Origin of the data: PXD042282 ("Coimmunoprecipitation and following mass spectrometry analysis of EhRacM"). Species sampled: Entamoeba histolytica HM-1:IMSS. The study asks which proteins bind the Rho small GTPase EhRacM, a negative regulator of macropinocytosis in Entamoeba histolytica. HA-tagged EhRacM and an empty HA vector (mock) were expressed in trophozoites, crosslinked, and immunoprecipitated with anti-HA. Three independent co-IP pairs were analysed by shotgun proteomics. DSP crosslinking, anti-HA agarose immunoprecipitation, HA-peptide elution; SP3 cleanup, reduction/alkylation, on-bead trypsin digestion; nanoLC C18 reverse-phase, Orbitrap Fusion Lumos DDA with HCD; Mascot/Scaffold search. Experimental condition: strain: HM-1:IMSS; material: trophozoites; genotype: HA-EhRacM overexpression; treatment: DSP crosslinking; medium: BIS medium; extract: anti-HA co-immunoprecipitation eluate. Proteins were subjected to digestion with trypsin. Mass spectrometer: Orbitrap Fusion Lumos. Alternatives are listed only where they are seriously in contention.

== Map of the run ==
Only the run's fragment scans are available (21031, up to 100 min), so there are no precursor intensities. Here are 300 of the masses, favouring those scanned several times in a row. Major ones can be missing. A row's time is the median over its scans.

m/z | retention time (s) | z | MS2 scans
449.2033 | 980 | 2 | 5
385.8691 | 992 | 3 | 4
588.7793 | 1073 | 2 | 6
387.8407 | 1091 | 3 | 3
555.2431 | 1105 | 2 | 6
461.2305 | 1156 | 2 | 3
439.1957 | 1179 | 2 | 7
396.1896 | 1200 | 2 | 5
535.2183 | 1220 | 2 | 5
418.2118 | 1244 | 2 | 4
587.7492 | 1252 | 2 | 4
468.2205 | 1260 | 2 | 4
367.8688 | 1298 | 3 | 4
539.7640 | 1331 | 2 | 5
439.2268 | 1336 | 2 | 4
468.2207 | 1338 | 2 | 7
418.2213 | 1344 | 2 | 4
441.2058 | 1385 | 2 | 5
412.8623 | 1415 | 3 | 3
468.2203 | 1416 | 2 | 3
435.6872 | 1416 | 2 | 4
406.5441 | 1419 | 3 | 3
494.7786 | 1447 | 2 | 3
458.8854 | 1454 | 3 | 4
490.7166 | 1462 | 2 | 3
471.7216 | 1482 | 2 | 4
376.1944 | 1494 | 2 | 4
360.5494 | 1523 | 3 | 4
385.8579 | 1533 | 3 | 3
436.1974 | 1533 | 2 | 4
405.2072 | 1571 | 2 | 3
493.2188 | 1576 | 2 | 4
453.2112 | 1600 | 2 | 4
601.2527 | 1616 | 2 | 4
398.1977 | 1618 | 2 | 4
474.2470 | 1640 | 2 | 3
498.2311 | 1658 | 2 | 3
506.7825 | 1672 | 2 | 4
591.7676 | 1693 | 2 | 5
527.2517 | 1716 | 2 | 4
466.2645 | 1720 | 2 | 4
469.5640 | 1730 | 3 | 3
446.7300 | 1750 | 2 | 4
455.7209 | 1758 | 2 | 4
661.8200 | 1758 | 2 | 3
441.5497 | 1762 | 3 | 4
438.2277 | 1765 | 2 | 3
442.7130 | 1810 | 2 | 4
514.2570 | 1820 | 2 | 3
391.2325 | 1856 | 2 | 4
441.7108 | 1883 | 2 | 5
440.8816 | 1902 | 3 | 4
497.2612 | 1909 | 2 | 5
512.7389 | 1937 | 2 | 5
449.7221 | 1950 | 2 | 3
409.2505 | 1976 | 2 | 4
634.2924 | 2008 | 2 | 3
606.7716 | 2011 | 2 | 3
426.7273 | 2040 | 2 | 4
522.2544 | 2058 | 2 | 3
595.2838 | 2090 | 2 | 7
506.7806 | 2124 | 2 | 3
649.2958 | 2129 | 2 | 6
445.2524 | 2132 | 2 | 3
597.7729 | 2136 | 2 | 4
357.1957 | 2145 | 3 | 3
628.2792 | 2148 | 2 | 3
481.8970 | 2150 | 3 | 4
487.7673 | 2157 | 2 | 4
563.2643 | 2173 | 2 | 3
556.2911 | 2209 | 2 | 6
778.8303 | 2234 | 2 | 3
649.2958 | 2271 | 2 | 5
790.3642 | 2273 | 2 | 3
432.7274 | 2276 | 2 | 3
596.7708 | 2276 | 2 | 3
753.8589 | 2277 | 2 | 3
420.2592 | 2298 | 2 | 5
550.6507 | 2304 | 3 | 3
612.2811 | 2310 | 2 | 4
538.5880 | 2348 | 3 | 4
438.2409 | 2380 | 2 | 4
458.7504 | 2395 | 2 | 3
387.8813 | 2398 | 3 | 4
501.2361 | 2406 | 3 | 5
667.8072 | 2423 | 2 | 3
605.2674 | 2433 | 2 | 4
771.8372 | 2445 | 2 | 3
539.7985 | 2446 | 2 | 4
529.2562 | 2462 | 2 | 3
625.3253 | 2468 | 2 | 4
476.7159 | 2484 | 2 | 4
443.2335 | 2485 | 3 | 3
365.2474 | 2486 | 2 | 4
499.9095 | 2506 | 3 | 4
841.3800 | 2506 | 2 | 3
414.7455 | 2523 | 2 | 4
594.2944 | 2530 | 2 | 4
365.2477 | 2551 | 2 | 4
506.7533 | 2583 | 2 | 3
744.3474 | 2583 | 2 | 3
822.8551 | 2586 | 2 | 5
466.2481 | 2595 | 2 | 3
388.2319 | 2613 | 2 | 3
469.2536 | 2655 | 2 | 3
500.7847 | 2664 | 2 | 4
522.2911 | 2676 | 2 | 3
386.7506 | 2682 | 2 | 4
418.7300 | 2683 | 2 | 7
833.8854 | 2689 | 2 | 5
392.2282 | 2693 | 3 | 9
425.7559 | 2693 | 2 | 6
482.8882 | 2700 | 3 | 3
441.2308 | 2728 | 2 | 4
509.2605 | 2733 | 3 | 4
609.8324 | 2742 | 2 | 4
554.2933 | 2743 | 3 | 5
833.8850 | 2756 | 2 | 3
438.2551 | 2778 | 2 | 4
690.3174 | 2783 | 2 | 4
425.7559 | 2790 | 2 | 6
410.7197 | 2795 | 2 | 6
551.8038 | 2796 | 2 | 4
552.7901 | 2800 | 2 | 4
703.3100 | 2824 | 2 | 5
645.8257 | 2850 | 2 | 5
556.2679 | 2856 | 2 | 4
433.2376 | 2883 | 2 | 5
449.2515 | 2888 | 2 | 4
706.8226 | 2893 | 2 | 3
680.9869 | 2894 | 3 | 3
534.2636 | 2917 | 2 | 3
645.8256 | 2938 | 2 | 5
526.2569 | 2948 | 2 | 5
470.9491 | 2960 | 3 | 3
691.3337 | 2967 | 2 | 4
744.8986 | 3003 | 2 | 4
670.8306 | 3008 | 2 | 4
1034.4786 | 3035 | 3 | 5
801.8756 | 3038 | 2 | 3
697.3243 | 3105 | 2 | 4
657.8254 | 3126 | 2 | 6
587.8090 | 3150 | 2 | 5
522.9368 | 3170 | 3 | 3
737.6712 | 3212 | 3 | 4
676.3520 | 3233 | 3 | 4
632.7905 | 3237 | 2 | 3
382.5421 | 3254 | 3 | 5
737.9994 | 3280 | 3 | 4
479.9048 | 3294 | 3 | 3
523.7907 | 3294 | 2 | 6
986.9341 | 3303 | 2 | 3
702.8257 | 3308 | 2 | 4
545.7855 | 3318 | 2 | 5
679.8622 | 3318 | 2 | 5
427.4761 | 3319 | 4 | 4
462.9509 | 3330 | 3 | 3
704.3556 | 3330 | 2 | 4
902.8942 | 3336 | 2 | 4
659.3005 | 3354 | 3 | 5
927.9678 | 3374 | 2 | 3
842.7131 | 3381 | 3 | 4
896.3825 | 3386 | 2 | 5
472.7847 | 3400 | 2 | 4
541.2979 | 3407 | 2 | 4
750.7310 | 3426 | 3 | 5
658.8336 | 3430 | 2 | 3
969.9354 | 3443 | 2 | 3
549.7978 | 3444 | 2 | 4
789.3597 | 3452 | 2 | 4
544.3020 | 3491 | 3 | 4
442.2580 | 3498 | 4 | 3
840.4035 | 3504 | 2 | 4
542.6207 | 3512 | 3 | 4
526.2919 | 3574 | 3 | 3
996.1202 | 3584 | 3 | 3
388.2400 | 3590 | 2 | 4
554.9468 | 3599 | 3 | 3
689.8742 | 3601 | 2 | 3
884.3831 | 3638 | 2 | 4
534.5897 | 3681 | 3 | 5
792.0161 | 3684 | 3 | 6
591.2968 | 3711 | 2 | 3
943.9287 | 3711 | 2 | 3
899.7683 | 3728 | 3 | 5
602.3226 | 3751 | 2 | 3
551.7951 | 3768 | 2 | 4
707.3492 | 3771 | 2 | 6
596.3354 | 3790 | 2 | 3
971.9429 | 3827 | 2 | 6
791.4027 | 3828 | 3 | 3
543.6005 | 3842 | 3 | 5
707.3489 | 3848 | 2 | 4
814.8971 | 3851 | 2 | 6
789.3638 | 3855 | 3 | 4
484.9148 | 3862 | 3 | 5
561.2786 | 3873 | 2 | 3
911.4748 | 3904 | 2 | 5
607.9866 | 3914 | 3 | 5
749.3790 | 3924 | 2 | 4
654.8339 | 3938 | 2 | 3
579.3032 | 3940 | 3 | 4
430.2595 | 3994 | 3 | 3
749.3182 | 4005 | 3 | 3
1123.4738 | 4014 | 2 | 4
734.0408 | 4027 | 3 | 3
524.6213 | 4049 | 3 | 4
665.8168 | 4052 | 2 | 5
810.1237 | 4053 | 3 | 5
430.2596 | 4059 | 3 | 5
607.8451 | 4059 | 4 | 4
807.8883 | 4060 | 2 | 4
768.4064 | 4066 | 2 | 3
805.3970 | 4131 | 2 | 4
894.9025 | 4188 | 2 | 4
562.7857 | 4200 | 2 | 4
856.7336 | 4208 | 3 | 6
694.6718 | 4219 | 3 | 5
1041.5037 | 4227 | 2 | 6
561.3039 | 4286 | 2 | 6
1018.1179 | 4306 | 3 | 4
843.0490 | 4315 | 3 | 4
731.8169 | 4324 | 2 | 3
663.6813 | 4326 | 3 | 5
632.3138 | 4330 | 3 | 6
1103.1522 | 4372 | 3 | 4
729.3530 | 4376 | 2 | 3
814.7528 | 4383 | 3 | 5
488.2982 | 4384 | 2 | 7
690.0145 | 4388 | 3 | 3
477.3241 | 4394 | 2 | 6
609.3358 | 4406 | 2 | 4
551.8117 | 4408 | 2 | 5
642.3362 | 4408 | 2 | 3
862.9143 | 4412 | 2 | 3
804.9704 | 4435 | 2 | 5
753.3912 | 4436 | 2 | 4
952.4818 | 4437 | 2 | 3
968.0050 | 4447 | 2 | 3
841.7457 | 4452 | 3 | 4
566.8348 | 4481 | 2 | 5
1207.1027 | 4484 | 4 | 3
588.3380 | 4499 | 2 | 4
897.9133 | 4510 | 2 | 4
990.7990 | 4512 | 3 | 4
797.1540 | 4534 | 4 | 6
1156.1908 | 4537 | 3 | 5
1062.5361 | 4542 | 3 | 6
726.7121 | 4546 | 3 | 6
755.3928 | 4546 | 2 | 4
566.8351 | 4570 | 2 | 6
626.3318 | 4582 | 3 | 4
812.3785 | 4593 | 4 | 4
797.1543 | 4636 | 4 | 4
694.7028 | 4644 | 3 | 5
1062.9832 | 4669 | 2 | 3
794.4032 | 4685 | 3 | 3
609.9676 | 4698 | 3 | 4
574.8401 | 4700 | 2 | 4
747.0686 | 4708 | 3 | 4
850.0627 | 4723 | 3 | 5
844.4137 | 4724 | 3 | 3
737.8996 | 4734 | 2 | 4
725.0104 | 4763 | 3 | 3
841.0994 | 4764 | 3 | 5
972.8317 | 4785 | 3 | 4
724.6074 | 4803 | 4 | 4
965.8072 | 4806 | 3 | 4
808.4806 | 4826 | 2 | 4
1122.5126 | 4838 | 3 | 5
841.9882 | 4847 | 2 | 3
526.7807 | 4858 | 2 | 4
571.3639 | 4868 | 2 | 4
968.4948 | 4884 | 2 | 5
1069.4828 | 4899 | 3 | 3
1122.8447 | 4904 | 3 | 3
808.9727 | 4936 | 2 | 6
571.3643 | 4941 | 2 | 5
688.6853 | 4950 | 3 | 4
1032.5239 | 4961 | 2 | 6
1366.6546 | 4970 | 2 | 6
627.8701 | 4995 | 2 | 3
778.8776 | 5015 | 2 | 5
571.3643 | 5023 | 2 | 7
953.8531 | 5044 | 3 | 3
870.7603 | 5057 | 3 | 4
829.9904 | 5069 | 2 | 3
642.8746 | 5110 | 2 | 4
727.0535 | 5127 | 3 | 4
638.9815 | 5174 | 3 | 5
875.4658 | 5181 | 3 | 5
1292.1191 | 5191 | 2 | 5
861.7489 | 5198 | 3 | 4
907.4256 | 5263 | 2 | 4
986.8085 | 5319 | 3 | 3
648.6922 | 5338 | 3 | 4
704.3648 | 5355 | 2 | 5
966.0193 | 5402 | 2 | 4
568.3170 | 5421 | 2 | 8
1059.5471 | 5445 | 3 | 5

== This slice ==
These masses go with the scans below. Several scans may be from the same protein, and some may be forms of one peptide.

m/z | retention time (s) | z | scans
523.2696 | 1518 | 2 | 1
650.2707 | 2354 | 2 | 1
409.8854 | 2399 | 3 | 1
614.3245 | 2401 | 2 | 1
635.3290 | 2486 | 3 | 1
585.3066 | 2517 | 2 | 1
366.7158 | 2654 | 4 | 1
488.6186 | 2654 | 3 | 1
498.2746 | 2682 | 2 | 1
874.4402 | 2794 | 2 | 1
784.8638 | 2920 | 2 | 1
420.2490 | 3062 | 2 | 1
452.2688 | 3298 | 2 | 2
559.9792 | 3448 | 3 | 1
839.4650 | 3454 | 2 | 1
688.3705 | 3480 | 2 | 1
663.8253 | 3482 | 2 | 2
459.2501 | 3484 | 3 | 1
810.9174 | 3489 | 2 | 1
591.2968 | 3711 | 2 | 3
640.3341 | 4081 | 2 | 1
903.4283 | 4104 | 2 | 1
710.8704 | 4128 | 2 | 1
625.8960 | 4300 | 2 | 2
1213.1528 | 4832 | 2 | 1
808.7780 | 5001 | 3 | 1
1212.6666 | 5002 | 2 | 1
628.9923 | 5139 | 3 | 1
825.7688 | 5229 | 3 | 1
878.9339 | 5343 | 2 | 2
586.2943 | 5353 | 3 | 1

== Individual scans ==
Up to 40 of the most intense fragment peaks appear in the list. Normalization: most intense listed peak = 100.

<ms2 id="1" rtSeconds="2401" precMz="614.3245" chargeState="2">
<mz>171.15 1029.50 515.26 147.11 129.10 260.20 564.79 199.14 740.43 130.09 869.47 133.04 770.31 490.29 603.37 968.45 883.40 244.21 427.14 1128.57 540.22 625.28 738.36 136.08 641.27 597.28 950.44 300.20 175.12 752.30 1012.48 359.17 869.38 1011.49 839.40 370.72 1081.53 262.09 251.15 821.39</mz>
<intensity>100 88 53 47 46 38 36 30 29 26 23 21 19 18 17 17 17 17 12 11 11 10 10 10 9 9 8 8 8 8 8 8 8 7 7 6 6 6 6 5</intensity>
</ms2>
Fragment matches:
y1: 147.11
y2: 260.20
y4: 490.29
y5: 603.37
y6: 740.43
y6++: 370.72
y7: 869.47
y8: 1029.50
y8++: 515.26
y9: 1128.57
y9++: 564.79
b2: 199.14
b3: 359.17
b5: 625.28
b6: 738.36
b7: 839.40
b8: 968.45
b9: 1081.53
y1-H2O: 129.10
y1-NH3: 130.09
y8-H2O: 1011.49
y8-NH3: 1012.48
b7-H2O: 821.39
b8-H2O: 950.44
a2: 171.15
a5: 597.28
internal HL: 251.15
internal C(+57.02)EH: 427.14
internal C(+57.02)EHL: 540.22
imm(C(cam)): 133.04
Proposed sequence: VVC(+57.02)EHLTELK
ID confidence: 99%
Source protein: Aminopeptidase (EHI_008380, C4M0L4)

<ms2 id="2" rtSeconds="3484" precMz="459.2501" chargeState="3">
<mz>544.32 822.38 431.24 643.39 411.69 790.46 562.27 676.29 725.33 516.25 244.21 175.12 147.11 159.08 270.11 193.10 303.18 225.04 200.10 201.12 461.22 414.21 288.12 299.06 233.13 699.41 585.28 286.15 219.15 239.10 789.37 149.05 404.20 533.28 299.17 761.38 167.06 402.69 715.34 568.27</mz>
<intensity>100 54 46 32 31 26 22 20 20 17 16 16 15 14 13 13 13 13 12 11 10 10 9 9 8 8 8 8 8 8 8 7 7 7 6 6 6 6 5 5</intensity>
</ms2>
Fragment matches:
y1: 175.12
y2: 303.18
y3: 431.24
y4: 544.32
y5: 643.39
y6: 790.46
b2: 159.08
b3: 288.12
y2-NH3: 286.15
y3-NH3: 414.21
b3-H2O: 270.11
b6-H2O: 568.27
b7-H2O: 715.34
internal AQ: 200.10
internal VAQ: 299.17
Proposed sequence: GTEVAQFVIQQR
ID confidence: 99%
Source protein: Aminopeptidase (EHI_008380, C4M0L4)

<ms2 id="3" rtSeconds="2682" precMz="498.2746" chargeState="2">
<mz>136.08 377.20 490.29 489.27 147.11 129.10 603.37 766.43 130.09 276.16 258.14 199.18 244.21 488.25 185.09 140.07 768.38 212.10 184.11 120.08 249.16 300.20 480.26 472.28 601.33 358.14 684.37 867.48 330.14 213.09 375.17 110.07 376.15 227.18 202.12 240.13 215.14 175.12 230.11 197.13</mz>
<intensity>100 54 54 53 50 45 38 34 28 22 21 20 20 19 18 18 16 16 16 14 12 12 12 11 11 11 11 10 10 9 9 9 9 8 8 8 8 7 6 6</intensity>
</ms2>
Fragment matches:
y1: 147.11
y2: 276.16
y3: 377.20
y4: 490.29
y5: 603.37
y6: 766.43
y7: 867.48
b2: 230.11
y1-H2O: 129.10
y1-NH3: 130.09
y2-H2O: 258.14
y4-H2O: 472.28
b2-H2O: 212.10
b2-NH3: 213.09
b3-H2O: 375.17
b3-NH3: 376.15
b4-H2O: 488.25
b5-H2O: 601.33
a2: 202.12
parent-H2O++: 489.27
internal LT-H2O: 197.13
internal LL-CO: 199.18
internal LT: 215.14
internal LL: 227.18
imm(Y): 136.08
Proposed sequence: QTYLLTEK
ID confidence: 99%
Source protein: Aminopeptidase (EHI_008380, C4M0L4)

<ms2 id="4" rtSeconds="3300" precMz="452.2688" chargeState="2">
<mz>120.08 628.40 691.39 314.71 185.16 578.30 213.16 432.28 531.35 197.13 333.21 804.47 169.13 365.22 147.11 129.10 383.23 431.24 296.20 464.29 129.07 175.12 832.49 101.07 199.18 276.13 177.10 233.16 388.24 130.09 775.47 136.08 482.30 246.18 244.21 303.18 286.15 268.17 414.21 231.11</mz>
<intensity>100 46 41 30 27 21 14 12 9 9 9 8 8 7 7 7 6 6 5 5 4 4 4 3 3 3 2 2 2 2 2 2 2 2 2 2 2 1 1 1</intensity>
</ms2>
Fragment matches:
y1: 147.11
y2: 246.18
y3: 333.21
y4: 432.28
y5: 531.35
y6: 628.40
y6++: 314.71
y7: 775.47
y7++: 388.24
y8: 832.49
b2: 129.07
b3: 276.13
y1-H2O: 129.10
y1-NH3: 130.09
a2: 101.07
internal PV-CO: 169.13
internal PV: 197.13
internal PVV: 296.20
internal PVVS: 383.23
internal PVVSV: 482.30
imm(F): 120.08
Proposed sequence: AGFPVVSVK
ID confidence: 99%
Source protein: Aminopeptidase (EHI_008380, C4M0L4)

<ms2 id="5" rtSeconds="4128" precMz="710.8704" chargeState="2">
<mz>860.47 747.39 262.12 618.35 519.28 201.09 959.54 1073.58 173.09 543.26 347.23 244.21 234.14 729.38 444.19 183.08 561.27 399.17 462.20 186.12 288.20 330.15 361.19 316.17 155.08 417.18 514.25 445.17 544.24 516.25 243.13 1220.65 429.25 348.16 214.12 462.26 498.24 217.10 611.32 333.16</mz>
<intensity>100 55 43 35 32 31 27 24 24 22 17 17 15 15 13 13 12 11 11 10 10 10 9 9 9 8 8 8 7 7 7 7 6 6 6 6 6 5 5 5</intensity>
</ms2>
Fragment matches:
y2: 234.14
y3: 347.23
y4: 462.26
y5: 519.28
y6: 618.35
y7: 747.39
y8: 860.47
y9: 959.54
y10: 1073.58
y11: 1220.65
b2: 201.09
b3: 348.16
b4: 462.20
b5: 561.27
y7-H2O: 729.38
b2-H2O: 183.08
b3-H2O: 330.15
b4-H2O: 444.19
b4-NH3: 445.17
b5-H2O: 543.26
b5-NH3: 544.24
a2: 173.09
internal NV-CO: 186.12
internal NV: 214.12
internal IE: 243.13
internal FN: 262.12
internal AFN: 333.16
internal FNV: 361.19
Proposed sequence: EAFNVIEVGDLSK
ID confidence: 99%
Source protein: Aminopeptidase (EHI_008380, C4M0L4)

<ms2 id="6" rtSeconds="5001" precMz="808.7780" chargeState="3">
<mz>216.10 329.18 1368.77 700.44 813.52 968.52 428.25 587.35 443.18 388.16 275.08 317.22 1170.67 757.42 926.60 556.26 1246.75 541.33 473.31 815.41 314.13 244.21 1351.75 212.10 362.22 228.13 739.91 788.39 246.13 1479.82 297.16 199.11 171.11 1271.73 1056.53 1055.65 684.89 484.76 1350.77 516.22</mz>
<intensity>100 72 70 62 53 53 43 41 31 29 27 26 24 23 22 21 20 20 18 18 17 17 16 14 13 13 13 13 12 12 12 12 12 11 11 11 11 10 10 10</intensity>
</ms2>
Fragment matches:
y3: 317.22
y5: 473.31
y6: 587.35
y7: 700.44
y8: 813.52
y9: 926.60
y10: 1055.65
y11: 1170.67
y12: 1271.73
y13: 1368.77
y13++: 684.89
b2: 216.10
b3: 329.18
b4: 428.25
b5: 541.33
b7: 815.41
y13-H2O: 1350.77
y13-NH3: 1351.75
y14-NH3: 1479.82
y14-H2O++: 739.91
internal GI: 171.11
internal PT: 199.11
internal NI: 228.13
internal NC(+57.02): 275.08
internal PTD: 314.13
internal INC(+57.02): 388.16
internal PTDE: 443.18
internal NC(+57.02)IQ: 516.22
internal PTDEL: 556.26
Proposed sequence: TNIVINC(+57.02)IQPTDELILNGVGIK
ID confidence: 99%
Source protein: Aminopeptidase (EHI_008380, C4M0L4)

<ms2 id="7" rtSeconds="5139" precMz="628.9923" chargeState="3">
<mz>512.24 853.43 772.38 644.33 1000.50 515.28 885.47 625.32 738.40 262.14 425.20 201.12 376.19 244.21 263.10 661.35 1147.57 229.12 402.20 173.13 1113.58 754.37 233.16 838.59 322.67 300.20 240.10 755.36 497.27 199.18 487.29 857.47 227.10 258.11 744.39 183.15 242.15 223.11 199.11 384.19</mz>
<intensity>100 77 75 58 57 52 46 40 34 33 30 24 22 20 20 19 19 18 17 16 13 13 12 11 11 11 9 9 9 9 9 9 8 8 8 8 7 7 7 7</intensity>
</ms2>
Fragment matches:
y2: 262.14
y3: 425.20
y4: 512.24
y5: 625.32
y6: 738.40
y7: 853.43
y8: 1000.50
y9: 1113.58
b4: 402.20
b5: 515.28
b6: 644.33
b6++: 322.67
b7: 772.38
b8: 885.47
b10: 1147.57
b4-H2O: 384.19
b5-H2O: 497.27
b7-H2O: 754.37
b7-NH3: 755.36
a5: 487.29
a7: 744.39
a8: 857.47
internal IS-CO: 173.13
internal IS: 201.12
internal DI: 229.12
internal EQ-H2O: 240.10
internal QL: 242.15
internal EQ: 258.11
internal FD: 263.10
internal LFD: 376.19
Proposed sequence: KASDIEQLFDLISYDK
ID confidence: 99%
Source protein: Aminopeptidase (EHI_008380, C4M0L4)

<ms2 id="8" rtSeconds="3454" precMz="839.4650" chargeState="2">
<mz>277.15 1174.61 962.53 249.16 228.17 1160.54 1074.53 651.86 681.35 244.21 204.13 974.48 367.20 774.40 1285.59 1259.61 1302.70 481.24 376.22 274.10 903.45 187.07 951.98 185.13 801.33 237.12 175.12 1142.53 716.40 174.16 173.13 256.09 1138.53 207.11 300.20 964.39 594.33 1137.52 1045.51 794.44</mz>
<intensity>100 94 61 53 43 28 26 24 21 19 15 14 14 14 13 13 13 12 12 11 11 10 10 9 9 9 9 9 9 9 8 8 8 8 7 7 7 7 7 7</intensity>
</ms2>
Fragment matches:
y2: 204.13
y3: 367.20
y4: 481.24
y5: 594.33
y6: 681.35
y7: 794.44
y9: 962.53
y11: 1174.61
y12: 1302.70
y12++: 651.86
b2: 277.15
b3: 376.22
b6: 716.40
a2: 249.16
internal AL: 185.13
internal VK: 228.17
Proposed sequence: IYVKPDPALSLNYGK
ID confidence: 99%
Source protein: Aminopeptidase (EHI_008380, C4M0L4)

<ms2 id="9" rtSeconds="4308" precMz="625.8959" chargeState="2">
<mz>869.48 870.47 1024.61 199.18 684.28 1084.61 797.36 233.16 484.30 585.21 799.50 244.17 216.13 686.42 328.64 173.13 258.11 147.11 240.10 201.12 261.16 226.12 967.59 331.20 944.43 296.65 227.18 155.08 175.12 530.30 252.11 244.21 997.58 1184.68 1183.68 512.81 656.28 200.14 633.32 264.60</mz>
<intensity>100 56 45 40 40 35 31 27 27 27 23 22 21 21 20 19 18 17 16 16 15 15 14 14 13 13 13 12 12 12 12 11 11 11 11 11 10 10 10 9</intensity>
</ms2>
Fragment matches:
y1: 147.11
y6: 686.42
y7: 799.50
y9: 967.59
y9++: 484.30
y10: 1024.61
y10++: 512.81
b2: 227.18
a2: 199.18
internal GPA: 226.12
Proposed sequence: LLGPALQQLGLK
ID confidence: 90%
Source protein: Aminopeptidase (EHI_008380, C4M0L4)
Likely co-fragmented peptide: HNEM(+15.99)GVIFIEQVSKPLENLQR/4 at m/z 625.08, with y1 175.12, b2 252.11, y4 530.30, b5 585.21, b6 684.28, b7 797.36, y7 869.48, b8 944.43, y8 997.58, y9 1084.61, y10 1183.68

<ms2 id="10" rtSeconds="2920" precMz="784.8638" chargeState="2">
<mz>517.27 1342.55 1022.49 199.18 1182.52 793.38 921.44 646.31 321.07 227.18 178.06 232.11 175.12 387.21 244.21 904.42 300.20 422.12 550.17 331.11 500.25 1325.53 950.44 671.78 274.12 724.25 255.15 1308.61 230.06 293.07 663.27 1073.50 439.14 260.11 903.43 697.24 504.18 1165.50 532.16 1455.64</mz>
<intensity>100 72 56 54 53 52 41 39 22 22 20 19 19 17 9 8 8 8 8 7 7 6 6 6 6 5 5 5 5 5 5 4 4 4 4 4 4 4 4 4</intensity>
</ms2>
Fragment matches:
y1: 175.12
y5: 517.27
y6: 646.31
y7: 793.38
y8: 921.44
y9: 1022.49
y10: 1182.52
y11: 1342.55
y11++: 671.78
y12: 1455.64
b2: 227.18
b3: 387.21
y5-NH3: 500.25
y8-H2O: 903.43
y8-NH3: 904.42
y10-NH3: 1165.50
y11-NH3: 1325.53
y11-NH3++: 663.27
a2: 199.18
internal IC(+57.02): 274.12
internal C(+57.02)C(+57.02)-CO: 293.07
internal C(+57.02)C(+57.02): 321.07
internal C(+57.02)C(+57.02)T: 422.12
internal C(+57.02)C(+57.02)TQ: 550.17
Proposed sequence: IIC(+57.02)C(+57.02)TQFEPSSAR
ID confidence: 99%
Source protein: Aminopeptidase (EHI_008380, C4M0L4)

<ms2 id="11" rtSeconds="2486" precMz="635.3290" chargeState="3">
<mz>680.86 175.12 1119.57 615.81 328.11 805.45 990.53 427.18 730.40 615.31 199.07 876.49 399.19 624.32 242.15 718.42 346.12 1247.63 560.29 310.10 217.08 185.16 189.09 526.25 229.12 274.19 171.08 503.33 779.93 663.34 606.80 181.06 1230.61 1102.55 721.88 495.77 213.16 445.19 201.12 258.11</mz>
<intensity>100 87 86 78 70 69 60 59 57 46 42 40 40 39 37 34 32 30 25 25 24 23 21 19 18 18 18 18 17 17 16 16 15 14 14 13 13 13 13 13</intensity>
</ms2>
Fragment matches:
y1: 175.12
y4: 503.33
y6: 718.42
y7: 805.45
y8: 876.49
y9: 990.53
y9++: 495.77
y10: 1119.57
y10++: 560.29
y11: 1247.63
y11++: 624.32
y12++: 680.86
y13++: 730.40
y14++: 779.93
b2: 217.08
b3: 346.12
b4: 445.19
y10-NH3: 1102.55
y11-NH3: 1230.61
y11-H2O++: 615.31
y11-NH3++: 615.81
y13-NH3++: 721.88
b2-H2O: 199.07
b3-H2O: 328.11
b4-H2O: 427.18
b5-H2O: 526.25
a2: 189.09
internal VL-CO: 185.16
internal SL: 201.12
internal VL: 213.16
internal EV: 229.12
internal LQ: 242.15
internal QE: 258.11
Proposed sequence: ESEVVLQENASSQSLKR
ID confidence: 99%
Source protein: Aminopeptidase (EHI_008380, C4M0L4)

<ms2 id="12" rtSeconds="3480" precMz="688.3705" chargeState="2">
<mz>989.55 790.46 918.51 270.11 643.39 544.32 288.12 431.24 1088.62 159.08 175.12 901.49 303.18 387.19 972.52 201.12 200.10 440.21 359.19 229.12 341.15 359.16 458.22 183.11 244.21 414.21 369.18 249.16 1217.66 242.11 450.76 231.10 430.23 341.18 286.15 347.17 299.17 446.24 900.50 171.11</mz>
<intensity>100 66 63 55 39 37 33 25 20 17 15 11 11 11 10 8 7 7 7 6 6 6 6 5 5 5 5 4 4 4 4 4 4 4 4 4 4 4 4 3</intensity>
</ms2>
Same neutral mass as scan 2, in a different charge state and at about the same time. The peaks in common include scan 2's b2, b3, y1, y2, y3, y4, y5 and y6.
Fragment matches:
y1: 175.12
y2: 303.18
y3: 431.24
y4: 544.32
y5: 643.39
y6: 790.46
y7: 918.51
y8: 989.55
y9: 1088.62
y10: 1217.66
b2: 159.08
b3: 288.12
b4: 387.19
b5: 458.22
y2-NH3: 286.15
y3-NH3: 414.21
y7-NH3: 901.49
y8-NH3: 972.52
b3-H2O: 270.11
b4-H2O: 369.18
b5-H2O: 440.21
a4: 359.19
a5: 430.23
internal VA: 171.11
internal AQ: 200.10
internal EV-CO: 201.12
internal EV: 229.12
internal TE: 231.10
internal VAQ: 299.17
internal AQF: 347.17
internal VAQF: 446.24
Proposed sequence: GTEVAQFVIQQR
ID confidence: 99%
Source protein: Aminopeptidase (EHI_008380, C4M0L4)

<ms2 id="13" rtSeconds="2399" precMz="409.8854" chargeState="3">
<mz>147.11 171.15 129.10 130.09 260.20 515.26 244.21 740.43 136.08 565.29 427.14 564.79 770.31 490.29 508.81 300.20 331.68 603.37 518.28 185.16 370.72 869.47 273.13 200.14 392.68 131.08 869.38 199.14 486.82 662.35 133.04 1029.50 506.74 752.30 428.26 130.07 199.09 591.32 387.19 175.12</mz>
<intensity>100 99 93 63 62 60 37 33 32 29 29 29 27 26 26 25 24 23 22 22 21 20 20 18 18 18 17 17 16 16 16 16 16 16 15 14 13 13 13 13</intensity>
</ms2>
Same neutral mass as scan 1, in a different charge state and at about the same time. The peaks in common include scan 1's y4, y5, y6, y6++, y7, y8, y8++ and y9++.
Fragment matches:
y1: 147.11
y2: 260.20
y4: 490.29
y5: 603.37
y6: 740.43
y6++: 370.72
y7: 869.47
y8: 1029.50
y8++: 515.26
y9++: 564.79
b2: 199.14
y1-H2O: 129.10
y1-NH3: 130.09
y8-NH3++: 506.74
a2: 171.15
internal C(+57.02)EH: 427.14
imm(C(cam)): 133.04
y9++ 13C: 565.29
Proposed sequence: VVC(+57.02)EHLTELK
ID confidence: 99%
Source protein: Aminopeptidase (EHI_008380, C4M0L4)

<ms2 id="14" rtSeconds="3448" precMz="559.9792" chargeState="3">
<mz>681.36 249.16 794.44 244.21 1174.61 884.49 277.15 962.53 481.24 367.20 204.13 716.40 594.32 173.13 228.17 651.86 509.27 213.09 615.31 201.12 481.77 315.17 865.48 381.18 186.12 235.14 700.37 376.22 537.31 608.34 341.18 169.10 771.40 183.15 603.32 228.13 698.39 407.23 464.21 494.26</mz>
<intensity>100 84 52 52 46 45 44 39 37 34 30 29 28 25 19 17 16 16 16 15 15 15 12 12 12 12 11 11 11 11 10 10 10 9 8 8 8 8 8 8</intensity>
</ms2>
The same neutral mass as scan 8, in a different charge state and at about the same time. Shared peaks include that scan's y3, y4, y5, y6, y7, y9, y11 and y12++.
Fragment matches:
y2: 204.13
y3: 367.20
y4: 481.24
y5: 594.32
y6: 681.36
y6++: 341.18
y7: 794.44
y8: 865.48
y9: 962.53
y9++: 481.77
y11: 1174.61
y12++: 651.86
b2: 277.15
b3: 376.22
b6: 716.40
b7++: 407.23
b8: 884.49
y2-H2O: 186.12
y4-NH3: 464.21
b6-H2O: 698.39
a2: 249.16
internal PA: 169.10
internal LS-CO: 173.13
internal LS: 201.12
internal PD: 213.09
internal LN: 228.13
internal VK: 228.17
internal SLN: 315.17
internal PDPA: 381.18
internal PDPAL: 494.26
Proposed sequence: IYVKPDPALSLNYGK
ID confidence: 99%
Source protein: Aminopeptidase (EHI_008380, C4M0L4)

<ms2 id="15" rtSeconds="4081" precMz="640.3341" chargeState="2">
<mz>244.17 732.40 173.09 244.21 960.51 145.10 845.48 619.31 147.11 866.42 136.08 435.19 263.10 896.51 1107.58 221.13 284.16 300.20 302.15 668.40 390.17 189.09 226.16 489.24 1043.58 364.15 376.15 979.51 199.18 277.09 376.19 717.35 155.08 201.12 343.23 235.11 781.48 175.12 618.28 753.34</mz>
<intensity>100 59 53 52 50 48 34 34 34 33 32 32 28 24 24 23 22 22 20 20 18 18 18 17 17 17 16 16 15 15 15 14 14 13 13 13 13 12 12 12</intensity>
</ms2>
Fragment matches:
y1: 147.11
y2: 244.17
y3: 343.23
y5: 619.31
y6: 732.40
y7: 845.48
y8: 960.51
y9: 1107.58
b2: 173.09
b4: 435.19
y2-H2O: 226.16
y6-CH4SO: 668.40
y7-CH4SO: 781.48
y8-CH4SO: 896.51
y9-CH4SO: 1043.58
b2-H2O: 155.08
b3-H2O: 302.15
a2: 145.10
internal FD-CO: 235.11
internal FD: 263.10
internal M(+15.99)E: 277.09
internal TFD: 364.15
internal M(+15.99)EV: 376.15
internal FDI: 376.19
internal IM(+15.99)E: 390.17
internal DIIM(+15.99): 489.24
Proposed sequence: ATFDIIM(+15.99)EVPK
ID confidence: 99%
Source protein: Aminopeptidase (EHI_008380, C4M0L4)

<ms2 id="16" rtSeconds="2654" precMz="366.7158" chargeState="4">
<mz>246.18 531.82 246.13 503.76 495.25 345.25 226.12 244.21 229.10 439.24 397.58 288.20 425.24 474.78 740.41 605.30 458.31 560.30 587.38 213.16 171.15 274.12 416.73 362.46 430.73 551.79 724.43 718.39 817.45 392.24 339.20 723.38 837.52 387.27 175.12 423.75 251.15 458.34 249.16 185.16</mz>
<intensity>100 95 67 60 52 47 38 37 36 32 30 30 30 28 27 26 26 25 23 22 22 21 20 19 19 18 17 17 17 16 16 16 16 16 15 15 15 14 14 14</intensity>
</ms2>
Fragment matches:
y2: 246.18
y3: 345.25
y5: 587.38
y6: 724.43
y7: 837.52
y9++: 531.82
y10+++: 397.58
b2: 274.12
b6: 740.41
b7++: 439.24
b8++: 503.76
b9++: 560.30
y8-NH3++: 474.78
b6-NH3: 723.38
b7-NH3++: 430.73
b8-NH3++: 495.25
b9-NH3++: 551.79
a2: 246.13
parent-NH3++++: 362.46
internal LV-CO: 185.16
internal LV: 213.16
internal PQ: 226.12
internal LH: 251.15
internal PQL: 339.20
internal PQLHE: 605.30
internal PQLHEL: 718.39
Proposed sequence: C(+57.02)IKPQLHELVVK
ID confidence: 99%
Source protein: Aminopeptidase (EHI_008380, C4M0L4)

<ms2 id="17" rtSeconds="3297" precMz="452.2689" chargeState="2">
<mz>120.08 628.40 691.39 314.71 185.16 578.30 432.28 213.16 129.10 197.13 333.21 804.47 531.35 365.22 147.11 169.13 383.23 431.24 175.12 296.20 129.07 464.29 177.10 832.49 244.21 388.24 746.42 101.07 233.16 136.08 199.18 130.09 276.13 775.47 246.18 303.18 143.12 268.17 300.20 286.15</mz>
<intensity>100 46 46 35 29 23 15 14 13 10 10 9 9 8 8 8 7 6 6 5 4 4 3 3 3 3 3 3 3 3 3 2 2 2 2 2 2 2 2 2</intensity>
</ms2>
Same precursor as scan 4 and at about the same time. Shared peaks include scan 4's y3, y4, y5, y6, y6++, y7, y7++ and y8.
Fragment matches:
y1: 147.11
y2: 246.18
y3: 333.21
y4: 432.28
y5: 531.35
y6: 628.40
y6++: 314.71
y7: 775.47
y7++: 388.24
y8: 832.49
b2: 129.07
b3: 276.13
y1-H2O: 129.10
y1-NH3: 130.09
a2: 101.07
internal PV-CO: 169.13
internal PV: 197.13
internal PVV: 296.20
internal PVVS: 383.23
imm(F): 120.08
Proposed sequence: AGFPVVSVK
ID confidence: 99%
Source protein: Aminopeptidase (EHI_008380, C4M0L4)

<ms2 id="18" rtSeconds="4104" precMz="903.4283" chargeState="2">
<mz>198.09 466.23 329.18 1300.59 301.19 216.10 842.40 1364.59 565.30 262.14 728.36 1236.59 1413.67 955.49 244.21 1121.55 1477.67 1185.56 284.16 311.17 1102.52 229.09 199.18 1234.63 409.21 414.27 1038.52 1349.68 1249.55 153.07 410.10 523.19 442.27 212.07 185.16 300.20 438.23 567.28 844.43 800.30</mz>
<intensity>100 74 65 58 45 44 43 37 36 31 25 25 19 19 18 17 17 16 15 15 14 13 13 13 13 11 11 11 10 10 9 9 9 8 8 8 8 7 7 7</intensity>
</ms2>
Fragment matches:
y2: 262.14
y3: 409.21
y4: 466.23
y5: 565.30
y6: 728.36
y7: 842.40
y8: 955.49
y9: 1102.52
y10: 1249.55
y11: 1364.59
y12: 1477.67
b3: 216.10
b4: 329.18
b5: 442.27
y9-CH4SO: 1038.52
y10-CH4SO: 1185.56
y11-CH4SO: 1300.59
y12-CH4SO: 1413.67
b3-H2O: 198.09
b4-H2O: 311.17
a4: 301.19
a5: 414.27
internal DM(+15.99)M(+15.99): 410.10
internal IDM(+15.99)M(+15.99): 523.19
Proposed sequence: GSALIDM(+15.99)M(+15.99)INYVGFDK
ID confidence: 99%
Source protein: Aminopeptidase (EHI_008380, C4M0L4)

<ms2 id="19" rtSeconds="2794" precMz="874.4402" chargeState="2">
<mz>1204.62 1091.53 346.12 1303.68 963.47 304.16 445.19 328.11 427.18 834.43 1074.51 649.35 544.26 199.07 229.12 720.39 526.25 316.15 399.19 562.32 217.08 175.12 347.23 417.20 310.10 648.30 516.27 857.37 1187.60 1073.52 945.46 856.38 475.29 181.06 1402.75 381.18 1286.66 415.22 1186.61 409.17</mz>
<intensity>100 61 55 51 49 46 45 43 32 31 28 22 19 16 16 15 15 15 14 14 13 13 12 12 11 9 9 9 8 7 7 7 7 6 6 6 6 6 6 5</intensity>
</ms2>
Compared with scan 11, this peptide measures about 156.10 Da lighter. Shared peaks include scan 11's b2, b3 and b4. Moved by the same mass: scan 11's y4 to 347.23 (y3 here), y6 to 562.32 (y5 here), y7 to 649.35 (y6 here), y8 to 720.39 (y7 here), y9 to 834.43 (y8 here).
Fragment matches:
y3: 347.23
y4: 475.29
y5: 562.32
y6: 649.35
y7: 720.39
y8: 834.43
y9: 963.47
y10: 1091.53
y11: 1204.62
y12: 1303.68
y13: 1402.75
b2: 217.08
b3: 346.12
b4: 445.19
b5: 544.26
y9-H2O: 945.46
y10-H2O: 1073.52
y10-NH3: 1074.51
y11-H2O: 1186.61
y11-NH3: 1187.60
y12-NH3: 1286.66
b2-H2O: 199.07
b3-H2O: 328.11
b4-H2O: 427.18
b5-H2O: 526.25
a4: 417.20
a5: 516.27
internal EV: 229.12
internal SEV: 316.15
internal SEVV: 415.22
Proposed sequence: ESEVVLQENASSQSLK
ID confidence: 99%
Source protein: Aminopeptidase (EHI_008380, C4M0L4)

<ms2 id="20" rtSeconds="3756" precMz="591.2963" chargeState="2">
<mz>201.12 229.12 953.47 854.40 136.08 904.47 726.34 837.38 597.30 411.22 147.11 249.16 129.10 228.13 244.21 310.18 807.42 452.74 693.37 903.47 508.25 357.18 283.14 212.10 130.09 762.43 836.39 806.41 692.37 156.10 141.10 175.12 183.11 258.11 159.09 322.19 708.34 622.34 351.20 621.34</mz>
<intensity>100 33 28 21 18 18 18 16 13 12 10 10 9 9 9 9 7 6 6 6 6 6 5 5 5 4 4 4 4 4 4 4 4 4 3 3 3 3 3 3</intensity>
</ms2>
Fragment matches:
y1: 147.11
y2: 310.18
y3: 411.22
y4: 597.30
y5: 726.34
y6: 854.40
y7: 953.47
b2: 229.12
y1-H2O: 129.10
y1-NH3: 130.09
y5-H2O: 708.34
y6-H2O: 836.39
y6-NH3: 837.38
a2: 201.12
internal VQ: 228.13
internal QE: 258.11
internal VQE: 357.18
imm(Y): 136.08
imm(W): 159.09
Proposed sequence: DIVQEWTYK
ID confidence: 99%
Source protein: Aminopeptidase (EHI_008380, C4M0L4)

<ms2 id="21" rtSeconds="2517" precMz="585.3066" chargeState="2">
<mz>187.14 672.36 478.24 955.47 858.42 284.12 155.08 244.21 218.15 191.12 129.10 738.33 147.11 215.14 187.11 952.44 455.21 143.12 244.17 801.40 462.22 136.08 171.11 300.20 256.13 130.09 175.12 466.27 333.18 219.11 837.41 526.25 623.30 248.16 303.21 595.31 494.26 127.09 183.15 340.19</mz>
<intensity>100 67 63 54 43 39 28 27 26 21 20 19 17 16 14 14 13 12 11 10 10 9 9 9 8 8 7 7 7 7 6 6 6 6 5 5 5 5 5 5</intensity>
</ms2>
Fragment matches:
y1: 147.11
y2: 218.15
y3: 333.18
y4: 462.22
y6: 672.36
y7: 801.40
y8: 858.42
y9: 955.47
y9++: 478.24
b2: 215.14
b6: 595.31
y1-H2O: 129.10
y1-NH3: 130.09
a2: 187.14
internal PG-CO: 127.09
internal PG: 155.08
internal PGE: 284.12
internal EPI: 340.19
internal PIED: 455.21
internal PGEPI: 494.26
internal PIEDA: 526.25
internal PGEPIE: 623.30
Proposed sequence: TIPGEPIEDAK
ID confidence: 99%
Source protein: Aminopeptidase (EHI_008380, C4M0L4)

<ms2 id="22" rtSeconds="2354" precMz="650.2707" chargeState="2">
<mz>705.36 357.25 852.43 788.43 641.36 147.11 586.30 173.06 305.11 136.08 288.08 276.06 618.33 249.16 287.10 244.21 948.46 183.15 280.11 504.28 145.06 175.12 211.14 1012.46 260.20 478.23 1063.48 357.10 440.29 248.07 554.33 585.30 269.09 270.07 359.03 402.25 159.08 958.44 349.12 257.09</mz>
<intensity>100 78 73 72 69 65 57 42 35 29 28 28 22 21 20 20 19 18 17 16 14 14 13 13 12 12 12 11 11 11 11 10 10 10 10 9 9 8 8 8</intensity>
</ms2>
Fragment matches:
y1: 147.11
y2: 260.20
y3: 357.25
y4: 504.28
y5: 618.33
y6: 705.36
y7: 852.43
y8: 1012.46
b2: 173.06
b3: 288.08
y4-CH4SO: 440.29
y5-CH4SO: 554.33
y6-CH4SO: 641.36
y7-CH4SO: 788.43
y8-CH4SO: 948.46
y9-CH4SO: 1063.48
b3-H2O: 270.07
a2: 145.06
internal PI-CO: 183.15
internal PI: 211.14
internal DC(+57.02)-CO: 248.07
internal DC(+57.02): 276.06
internal SNM(+15.99): 349.12
Proposed sequence: GDDC(+57.02)FSNM(+15.99)PIK
ID confidence: 99%
Source protein: Aminopeptidase (EHI_008380, C4M0L4)

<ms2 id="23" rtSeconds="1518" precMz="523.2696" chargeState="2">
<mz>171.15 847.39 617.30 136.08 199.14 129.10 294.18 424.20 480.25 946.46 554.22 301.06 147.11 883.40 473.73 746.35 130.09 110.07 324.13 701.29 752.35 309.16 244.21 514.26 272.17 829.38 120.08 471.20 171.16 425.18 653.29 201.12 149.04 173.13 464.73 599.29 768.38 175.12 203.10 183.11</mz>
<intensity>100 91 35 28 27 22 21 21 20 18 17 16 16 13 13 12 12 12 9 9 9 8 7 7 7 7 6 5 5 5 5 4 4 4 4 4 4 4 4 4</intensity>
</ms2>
Fragment matches:
y1: 147.11
y2: 294.18
y4: 480.25
y5: 617.30
y5++: 309.16
y6: 746.35
y7: 847.39
y7++: 424.20
y8: 946.46
y8++: 473.73
b2: 199.14
b7: 752.35
y1-H2O: 129.10
y1-NH3: 130.09
y5-H2O: 599.29
y7-H2O: 829.38
y8-H2O++: 464.73
a2: 171.15
parent-H2O++: 514.26
internal VT-CO: 173.13
internal VT-H2O: 183.11
internal VT: 201.12
internal EHG: 324.13
internal TEHG: 425.18
internal HGEF: 471.20
imm(H): 110.07
imm(F): 120.08
Proposed sequence: VVTEHGEFK
ID confidence: 99%
Source protein: Aminopeptidase (EHI_008380, C4M0L4)

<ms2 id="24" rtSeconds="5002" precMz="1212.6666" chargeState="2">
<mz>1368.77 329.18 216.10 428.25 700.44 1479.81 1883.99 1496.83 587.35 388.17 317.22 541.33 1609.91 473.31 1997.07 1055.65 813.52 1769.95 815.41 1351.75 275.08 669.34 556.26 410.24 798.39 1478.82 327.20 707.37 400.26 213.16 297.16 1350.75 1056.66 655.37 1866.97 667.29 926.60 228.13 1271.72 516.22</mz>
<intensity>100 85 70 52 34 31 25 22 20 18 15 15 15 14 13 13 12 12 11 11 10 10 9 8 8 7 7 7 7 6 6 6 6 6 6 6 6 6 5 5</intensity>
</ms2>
The same neutral mass as scan 6, at another charge and at about the same time. Shared peaks include that scan's y5, y6, y7, y8, y9, y10, y12 and y13.
Fragment matches:
y3: 317.22
y5: 473.31
y6: 587.35
y7: 700.44
y8: 813.52
y9: 926.60
y10: 1055.65
y12: 1271.72
y13: 1368.77
y14: 1496.83
y15: 1609.91
y16: 1769.95
y17: 1883.99
y18: 1997.07
b2: 216.10
b3: 329.18
b4: 428.25
b5: 541.33
b6: 655.37
b7: 815.41
y13-NH3: 1351.75
y14-H2O: 1478.82
y14-NH3: 1479.81
y17-NH3: 1866.97
b4-H2O: 410.24
b7-NH3: 798.39
a4: 400.26
internal IV: 213.16
internal NI: 228.13
internal NC(+57.02): 275.08
internal NIV: 327.20
internal INC(+57.02): 388.17
internal NC(+57.02)IQ: 516.22
internal PTDEL: 556.26
internal PTDELI: 669.34
Proposed sequence: TNIVINC(+57.02)IQPTDELILNGVGIK
ID confidence: 99%
Source protein: Aminopeptidase (EHI_008380, C4M0L4)

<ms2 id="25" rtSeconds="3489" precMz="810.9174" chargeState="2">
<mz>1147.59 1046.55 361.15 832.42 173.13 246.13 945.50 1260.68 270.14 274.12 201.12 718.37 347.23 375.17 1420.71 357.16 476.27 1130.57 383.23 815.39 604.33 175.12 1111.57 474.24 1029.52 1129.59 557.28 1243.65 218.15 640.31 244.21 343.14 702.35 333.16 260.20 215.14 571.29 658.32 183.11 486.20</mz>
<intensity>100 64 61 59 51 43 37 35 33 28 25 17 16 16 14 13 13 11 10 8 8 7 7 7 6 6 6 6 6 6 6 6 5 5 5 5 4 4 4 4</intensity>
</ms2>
Fragment matches:
y2: 260.20
y3: 347.23
y4: 476.27
y5: 604.33
y6: 718.37
y7: 832.42
y8: 945.50
y9: 1046.55
y10: 1147.59
y11: 1260.68
y12: 1420.71
b2: 201.12
b3: 361.15
b4: 474.24
y7-NH3: 815.39
y9-NH3: 1029.52
y10-H2O: 1129.59
y10-NH3: 1130.57
y11-NH3: 1243.65
y12-NH3++: 702.35
b2-H2O: 183.11
b3-H2O: 343.14
b5-H2O: 557.28
b6-H2O: 658.32
a2: 173.13
a3: 333.16
internal LT: 215.14
internal LC(+57.02)-CO: 246.13
internal LC(+57.02): 274.12
internal C(+57.02)LT-H2O: 357.16
internal C(+57.02)LT: 375.17
internal NNQE: 486.20
Proposed sequence: SLC(+57.02)LTTLNNQESIK
ID confidence: 99%
Source protein: Aminopeptidase (EHI_008380, C4M0L4)

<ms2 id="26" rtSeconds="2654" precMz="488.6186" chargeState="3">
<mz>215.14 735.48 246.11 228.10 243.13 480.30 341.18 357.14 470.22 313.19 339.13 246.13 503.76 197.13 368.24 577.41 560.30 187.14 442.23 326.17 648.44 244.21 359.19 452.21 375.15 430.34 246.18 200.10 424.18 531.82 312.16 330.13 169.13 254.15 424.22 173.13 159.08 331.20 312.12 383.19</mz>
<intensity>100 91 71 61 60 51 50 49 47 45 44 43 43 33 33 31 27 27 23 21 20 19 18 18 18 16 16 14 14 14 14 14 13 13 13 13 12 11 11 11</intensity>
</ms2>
The same neutral mass as scan 16, in a different charge state and at about the same time. The peaks in common include that scan's b8++, b9++, y2 and y9++.
Fragment matches:
y2: 246.18
y3++: 173.13
y9++: 531.82
b8++: 503.76
b9++: 560.30
a2: 246.13
Proposed sequence: C(+57.02)IKPQLHELVVK
ID confidence: 90%
Source protein: Aminopeptidase (EHI_008380, C4M0L4)

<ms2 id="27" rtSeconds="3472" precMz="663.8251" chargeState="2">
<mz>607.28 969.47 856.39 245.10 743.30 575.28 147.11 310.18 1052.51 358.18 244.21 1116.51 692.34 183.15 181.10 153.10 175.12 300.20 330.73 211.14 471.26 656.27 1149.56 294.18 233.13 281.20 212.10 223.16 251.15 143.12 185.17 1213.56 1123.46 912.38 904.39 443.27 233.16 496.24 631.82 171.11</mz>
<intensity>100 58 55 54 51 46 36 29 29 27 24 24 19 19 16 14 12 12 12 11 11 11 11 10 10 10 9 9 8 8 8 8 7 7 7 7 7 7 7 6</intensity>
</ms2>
Fragment matches:
y1: 147.11
y2: 310.18
y4: 496.24
y5: 656.27
y6: 743.30
y7: 856.39
y8: 969.47
y9: 1116.51
y10: 1213.56
y10++: 607.28
b2: 211.14
b3: 358.18
b4: 471.26
y9-CH4SO: 1052.51
y10-CH4SO: 1149.56
y10-CH4SO++: 575.28
b3-CH4SO: 294.18
a2: 183.15
a4: 443.27
parent-CH4SO++: 631.82
internal PM(+15.99): 245.10
Proposed sequence: IPM(+15.99)ILSC(+57.02)GEYK
ID confidence: 99%
Source protein: Aminopeptidase (EHI_008380, C4M0L4)

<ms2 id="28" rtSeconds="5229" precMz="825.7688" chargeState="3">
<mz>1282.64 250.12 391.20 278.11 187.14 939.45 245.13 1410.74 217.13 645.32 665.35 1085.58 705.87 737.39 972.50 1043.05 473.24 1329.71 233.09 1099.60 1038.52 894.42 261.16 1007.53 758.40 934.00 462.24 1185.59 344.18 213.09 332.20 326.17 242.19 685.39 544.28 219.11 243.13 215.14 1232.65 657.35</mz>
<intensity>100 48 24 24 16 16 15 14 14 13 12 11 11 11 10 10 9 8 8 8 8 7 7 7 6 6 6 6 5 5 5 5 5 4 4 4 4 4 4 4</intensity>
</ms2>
Fragment matches:
y6: 737.39
y8: 939.45
y9: 1038.52
y10: 1185.59
y11: 1282.64
y12: 1410.74
y12++: 705.87
y16++: 934.00
y17++: 1007.53
y18++: 1043.05
y19++: 1099.60
b2: 278.11
b3: 391.20
b4: 462.24
a2: 250.12
internal TL-CO: 187.14
internal TL: 215.14
internal PF-CO: 217.13
internal AF: 219.11
internal LK: 242.19
internal IE: 243.13
internal PF: 245.13
internal FI: 261.16
internal LAF: 332.20
Proposed sequence: NYLAFIETLKPFVSDTYQVAR
ID confidence: 99%
Source protein: Aminopeptidase (EHI_008380, C4M0L4)

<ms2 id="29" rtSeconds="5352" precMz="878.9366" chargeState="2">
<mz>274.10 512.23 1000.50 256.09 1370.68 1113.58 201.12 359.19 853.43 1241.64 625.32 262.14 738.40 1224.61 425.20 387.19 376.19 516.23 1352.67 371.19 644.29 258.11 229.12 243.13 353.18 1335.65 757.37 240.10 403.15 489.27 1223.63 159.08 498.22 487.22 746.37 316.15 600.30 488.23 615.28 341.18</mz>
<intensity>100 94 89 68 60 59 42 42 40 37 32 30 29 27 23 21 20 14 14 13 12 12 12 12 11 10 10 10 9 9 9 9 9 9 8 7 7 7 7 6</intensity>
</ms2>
Compared with scan 7, the neutral mass is about 128.10 Da lighter. The peaks in common include scan 7's y2, y3, y4, y5, y6, y7, y8 and y9. Moved by the same mass: scan 7's b4 to 274.10 (b3 here), b5 to 387.19 (b4 here), b6 to 516.23 (b5 here), b7 to 644.29 (b6 here), b8 to 757.37 (b7 here).
Fragment matches:
y2: 262.14
y3: 425.20
y4: 512.23
y5: 625.32
y6: 738.40
y7: 853.43
y8: 1000.50
y9: 1113.58
y10: 1241.64
y11: 1370.68
b2: 159.08
b3: 274.10
b4: 387.19
b5: 516.23
b6: 644.29
b7: 757.37
y10-H2O: 1223.63
y10-NH3: 1224.61
y11-H2O: 1352.67
b3-H2O: 256.09
b5-H2O: 498.22
a4: 359.19
a5: 488.23
internal IS: 201.12
internal DI: 229.12
internal EQ-H2O: 240.10
internal IE: 243.13
internal EQ: 258.11
internal SDI: 316.15
internal IEQ-H2O: 353.18
internal IEQ: 371.19
internal LFD: 376.19
internal LFDL: 489.27
Proposed sequence: ASDIEQLFDLISYDK
ID confidence: 99%
Source protein: Aminopeptidase (EHI_008380, C4M0L4)

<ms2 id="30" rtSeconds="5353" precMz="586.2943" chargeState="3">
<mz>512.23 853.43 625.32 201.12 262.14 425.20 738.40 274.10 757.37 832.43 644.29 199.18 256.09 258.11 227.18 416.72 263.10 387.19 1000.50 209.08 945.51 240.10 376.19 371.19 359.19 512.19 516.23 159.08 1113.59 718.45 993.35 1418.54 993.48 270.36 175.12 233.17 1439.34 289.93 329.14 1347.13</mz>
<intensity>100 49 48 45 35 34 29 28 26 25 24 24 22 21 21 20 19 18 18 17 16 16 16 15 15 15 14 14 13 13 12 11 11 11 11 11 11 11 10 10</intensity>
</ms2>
The same neutral mass as scan 29, in a different charge state and at about the same time. Recurring here: that scan's y2, y3, y4, y5, y6, y7, y8 and y9.
Fragment matches:
y2: 262.14
y3: 425.20
y4: 512.23
y5: 625.32
y6: 738.40
y7: 853.43
y8: 1000.50
y9: 1113.59
b2: 159.08
b3: 274.10
b4: 387.19
b5: 516.23
b6: 644.29
b7: 757.37
b3-H2O: 256.09
a4: 359.19
internal LI-CO: 199.18
internal IS: 201.12
internal LI: 227.18
internal EQ-H2O: 240.10
internal EQ: 258.11
internal FD: 263.10
internal IEQ: 371.19
internal LFD: 376.19
Proposed sequence: ASDIEQLFDLISYDK
ID confidence: 99%
Source protein: Aminopeptidase (EHI_008380, C4M0L4)

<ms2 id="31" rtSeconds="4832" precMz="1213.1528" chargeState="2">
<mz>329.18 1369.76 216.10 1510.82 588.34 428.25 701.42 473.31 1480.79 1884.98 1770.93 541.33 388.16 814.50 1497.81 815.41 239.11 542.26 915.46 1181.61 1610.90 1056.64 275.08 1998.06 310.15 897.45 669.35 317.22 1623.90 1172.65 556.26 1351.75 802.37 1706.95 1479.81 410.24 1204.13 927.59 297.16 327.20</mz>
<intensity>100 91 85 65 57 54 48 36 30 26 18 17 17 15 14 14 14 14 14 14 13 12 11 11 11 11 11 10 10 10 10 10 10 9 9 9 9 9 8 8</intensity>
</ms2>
Against scan 24, the neutral mass is about 0.97 Da heavier. Recurring here: that scan's b2, b3, b4, b5, b7, y3 and y5. Moved by the same mass: that scan's y6 to 588.34, y7 to 701.42, y8 to 814.50, y9 to 927.59, y10 to 1056.64.
Fragment matches:
y3: 317.22
y5: 473.31
y6: 588.34
y7: 701.42
y8: 814.50
y9: 927.59
y10: 1056.64
y13: 1369.76
y14: 1497.81
y15: 1610.90
y16: 1770.93
y17: 1884.98
y18: 1998.06
b2: 216.10
b3: 329.18
b4: 428.25
b5: 541.33
b7: 815.41
y13-H2O: 1351.75
y14-H2O: 1479.81
y14-NH3: 1480.79
b4-H2O: 410.24
internal NC(+57.02): 275.08
internal NIV: 327.20
internal INC(+57.02): 388.16
internal PTDEL: 556.26
internal PTDELI: 669.35
Proposed sequence: TNIVINC(+57.02)IQPTDELILN(+0.98)GVGIK
ID confidence: 99%
Source protein: Aminopeptidase (EHI_008380, C4M0L4)

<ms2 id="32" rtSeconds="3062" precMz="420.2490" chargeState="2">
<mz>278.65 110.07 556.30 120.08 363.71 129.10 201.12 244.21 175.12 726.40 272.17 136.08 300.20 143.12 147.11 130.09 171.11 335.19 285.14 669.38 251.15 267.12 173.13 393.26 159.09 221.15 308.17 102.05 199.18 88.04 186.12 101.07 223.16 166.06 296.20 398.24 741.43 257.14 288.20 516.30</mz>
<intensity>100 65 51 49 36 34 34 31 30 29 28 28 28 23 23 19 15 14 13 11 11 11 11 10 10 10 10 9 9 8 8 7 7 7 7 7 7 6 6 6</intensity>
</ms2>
Fragment matches:
y1: 175.12
y2: 272.17
y4: 556.30
y4++: 278.65
y5: 669.38
y5++: 335.19
y6: 726.40
y6++: 363.71
b2: 171.11
a2: 143.12
internal LH-CO: 223.16
internal LH: 251.15
internal HF-CO: 257.14
internal HF: 285.14
internal GLH: 308.17
imm(H): 110.07
imm(F): 120.08
Proposed sequence: LGLHFPR
ID confidence: 99%
Source protein: Aminopeptidase (EHI_008380, C4M0L4)

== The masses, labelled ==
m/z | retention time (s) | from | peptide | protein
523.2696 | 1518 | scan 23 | VVTEHGEFK | Aminopeptidase (C4M0L4)
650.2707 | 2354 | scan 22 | GDDC(+57.02)FSNM(+15.99)PIK | Aminopeptidase (C4M0L4)
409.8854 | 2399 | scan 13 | VVC(+57.02)EHLTELK | Aminopeptidase (C4M0L4)
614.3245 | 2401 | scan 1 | VVC(+57.02)EHLTELK | Aminopeptidase (C4M0L4)
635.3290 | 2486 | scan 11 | ESEVVLQENASSQSLKR | Aminopeptidase (C4M0L4)
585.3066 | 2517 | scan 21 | TIPGEPIEDAK | Aminopeptidase (C4M0L4)
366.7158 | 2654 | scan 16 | C(+57.02)IKPQLHELVVK | Aminopeptidase (C4M0L4)
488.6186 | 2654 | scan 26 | C(+57.02)IKPQLHELVVK | Aminopeptidase (C4M0L4)
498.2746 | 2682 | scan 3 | QTYLLTEK | Aminopeptidase (C4M0L4)
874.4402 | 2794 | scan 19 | ESEVVLQENASSQSLK | Aminopeptidase (C4M0L4)
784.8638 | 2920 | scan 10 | IIC(+57.02)C(+57.02)TQFEPSSAR | Aminopeptidase (C4M0L4)
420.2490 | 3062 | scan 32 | LGLHFPR | Aminopeptidase (C4M0L4)
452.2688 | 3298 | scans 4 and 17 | AGFPVVSVK | Aminopeptidase (C4M0L4)
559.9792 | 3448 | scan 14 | IYVKPDPALSLNYGK | Aminopeptidase (C4M0L4)
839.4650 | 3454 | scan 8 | IYVKPDPALSLNYGK | Aminopeptidase (C4M0L4)
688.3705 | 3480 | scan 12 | GTEVAQFVIQQR | Aminopeptidase (C4M0L4)
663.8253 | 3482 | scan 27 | IPM(+15.99)ILSC(+57.02)GEYK | Aminopeptidase (C4M0L4)
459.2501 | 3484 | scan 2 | GTEVAQFVIQQR | Aminopeptidase (C4M0L4)
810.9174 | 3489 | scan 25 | SLC(+57.02)LTTLNNQESIK | Aminopeptidase (C4M0L4)
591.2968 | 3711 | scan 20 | DIVQEWTYK | Aminopeptidase (C4M0L4)
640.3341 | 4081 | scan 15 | ATFDIIM(+15.99)EVPK | Aminopeptidase (C4M0L4)
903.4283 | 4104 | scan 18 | GSALIDM(+15.99)M(+15.99)INYVGFDK | Aminopeptidase (C4M0L4)
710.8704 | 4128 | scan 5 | EAFNVIEVGDLSK | Aminopeptidase (C4M0L4)
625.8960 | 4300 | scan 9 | LLGPALQQLGLK | Aminopeptidase (C4M0L4)
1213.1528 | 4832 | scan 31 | TNIVINC(+57.02)IQPTDELILN(+0.98)GVGIK | Aminopeptidase (C4M0L4)
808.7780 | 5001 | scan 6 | TNIVINC(+57.02)IQPTDELILNGVGIK | Aminopeptidase (C4M0L4)
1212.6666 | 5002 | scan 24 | TNIVINC(+57.02)IQPTDELILNGVGIK | Aminopeptidase (C4M0L4)
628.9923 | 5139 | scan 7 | KASDIEQLFDLISYDK | Aminopeptidase (C4M0L4)
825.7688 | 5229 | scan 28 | NYLAFIETLKPFVSDTYQVAR | Aminopeptidase (C4M0L4)
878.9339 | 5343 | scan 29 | ASDIEQLFDLISYDK | Aminopeptidase (C4M0L4)
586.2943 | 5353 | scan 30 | ASDIEQLFDLISYDK | Aminopeptidase (C4M0L4)

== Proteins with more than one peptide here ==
- Scans 1, 2, 3, 4, 5, 6, 7, 8, 9, 10, 11, 12, 13, 14, 15, 16, 17, 18, 19, 20, 21, 22, 23, 24, 25, 26, 27, 28, 29, 30, 31 and 32: 24 peptides of Aminopeptidase (EHI_008380, C4M0L4). These scans cover residues 16-52, 58-69, 120-132, 145-175, 210-216, 272-288, 369-400, 436-453, 476-494, 557-587, 592-603, 606-628 and 631-657 of its 827 residues.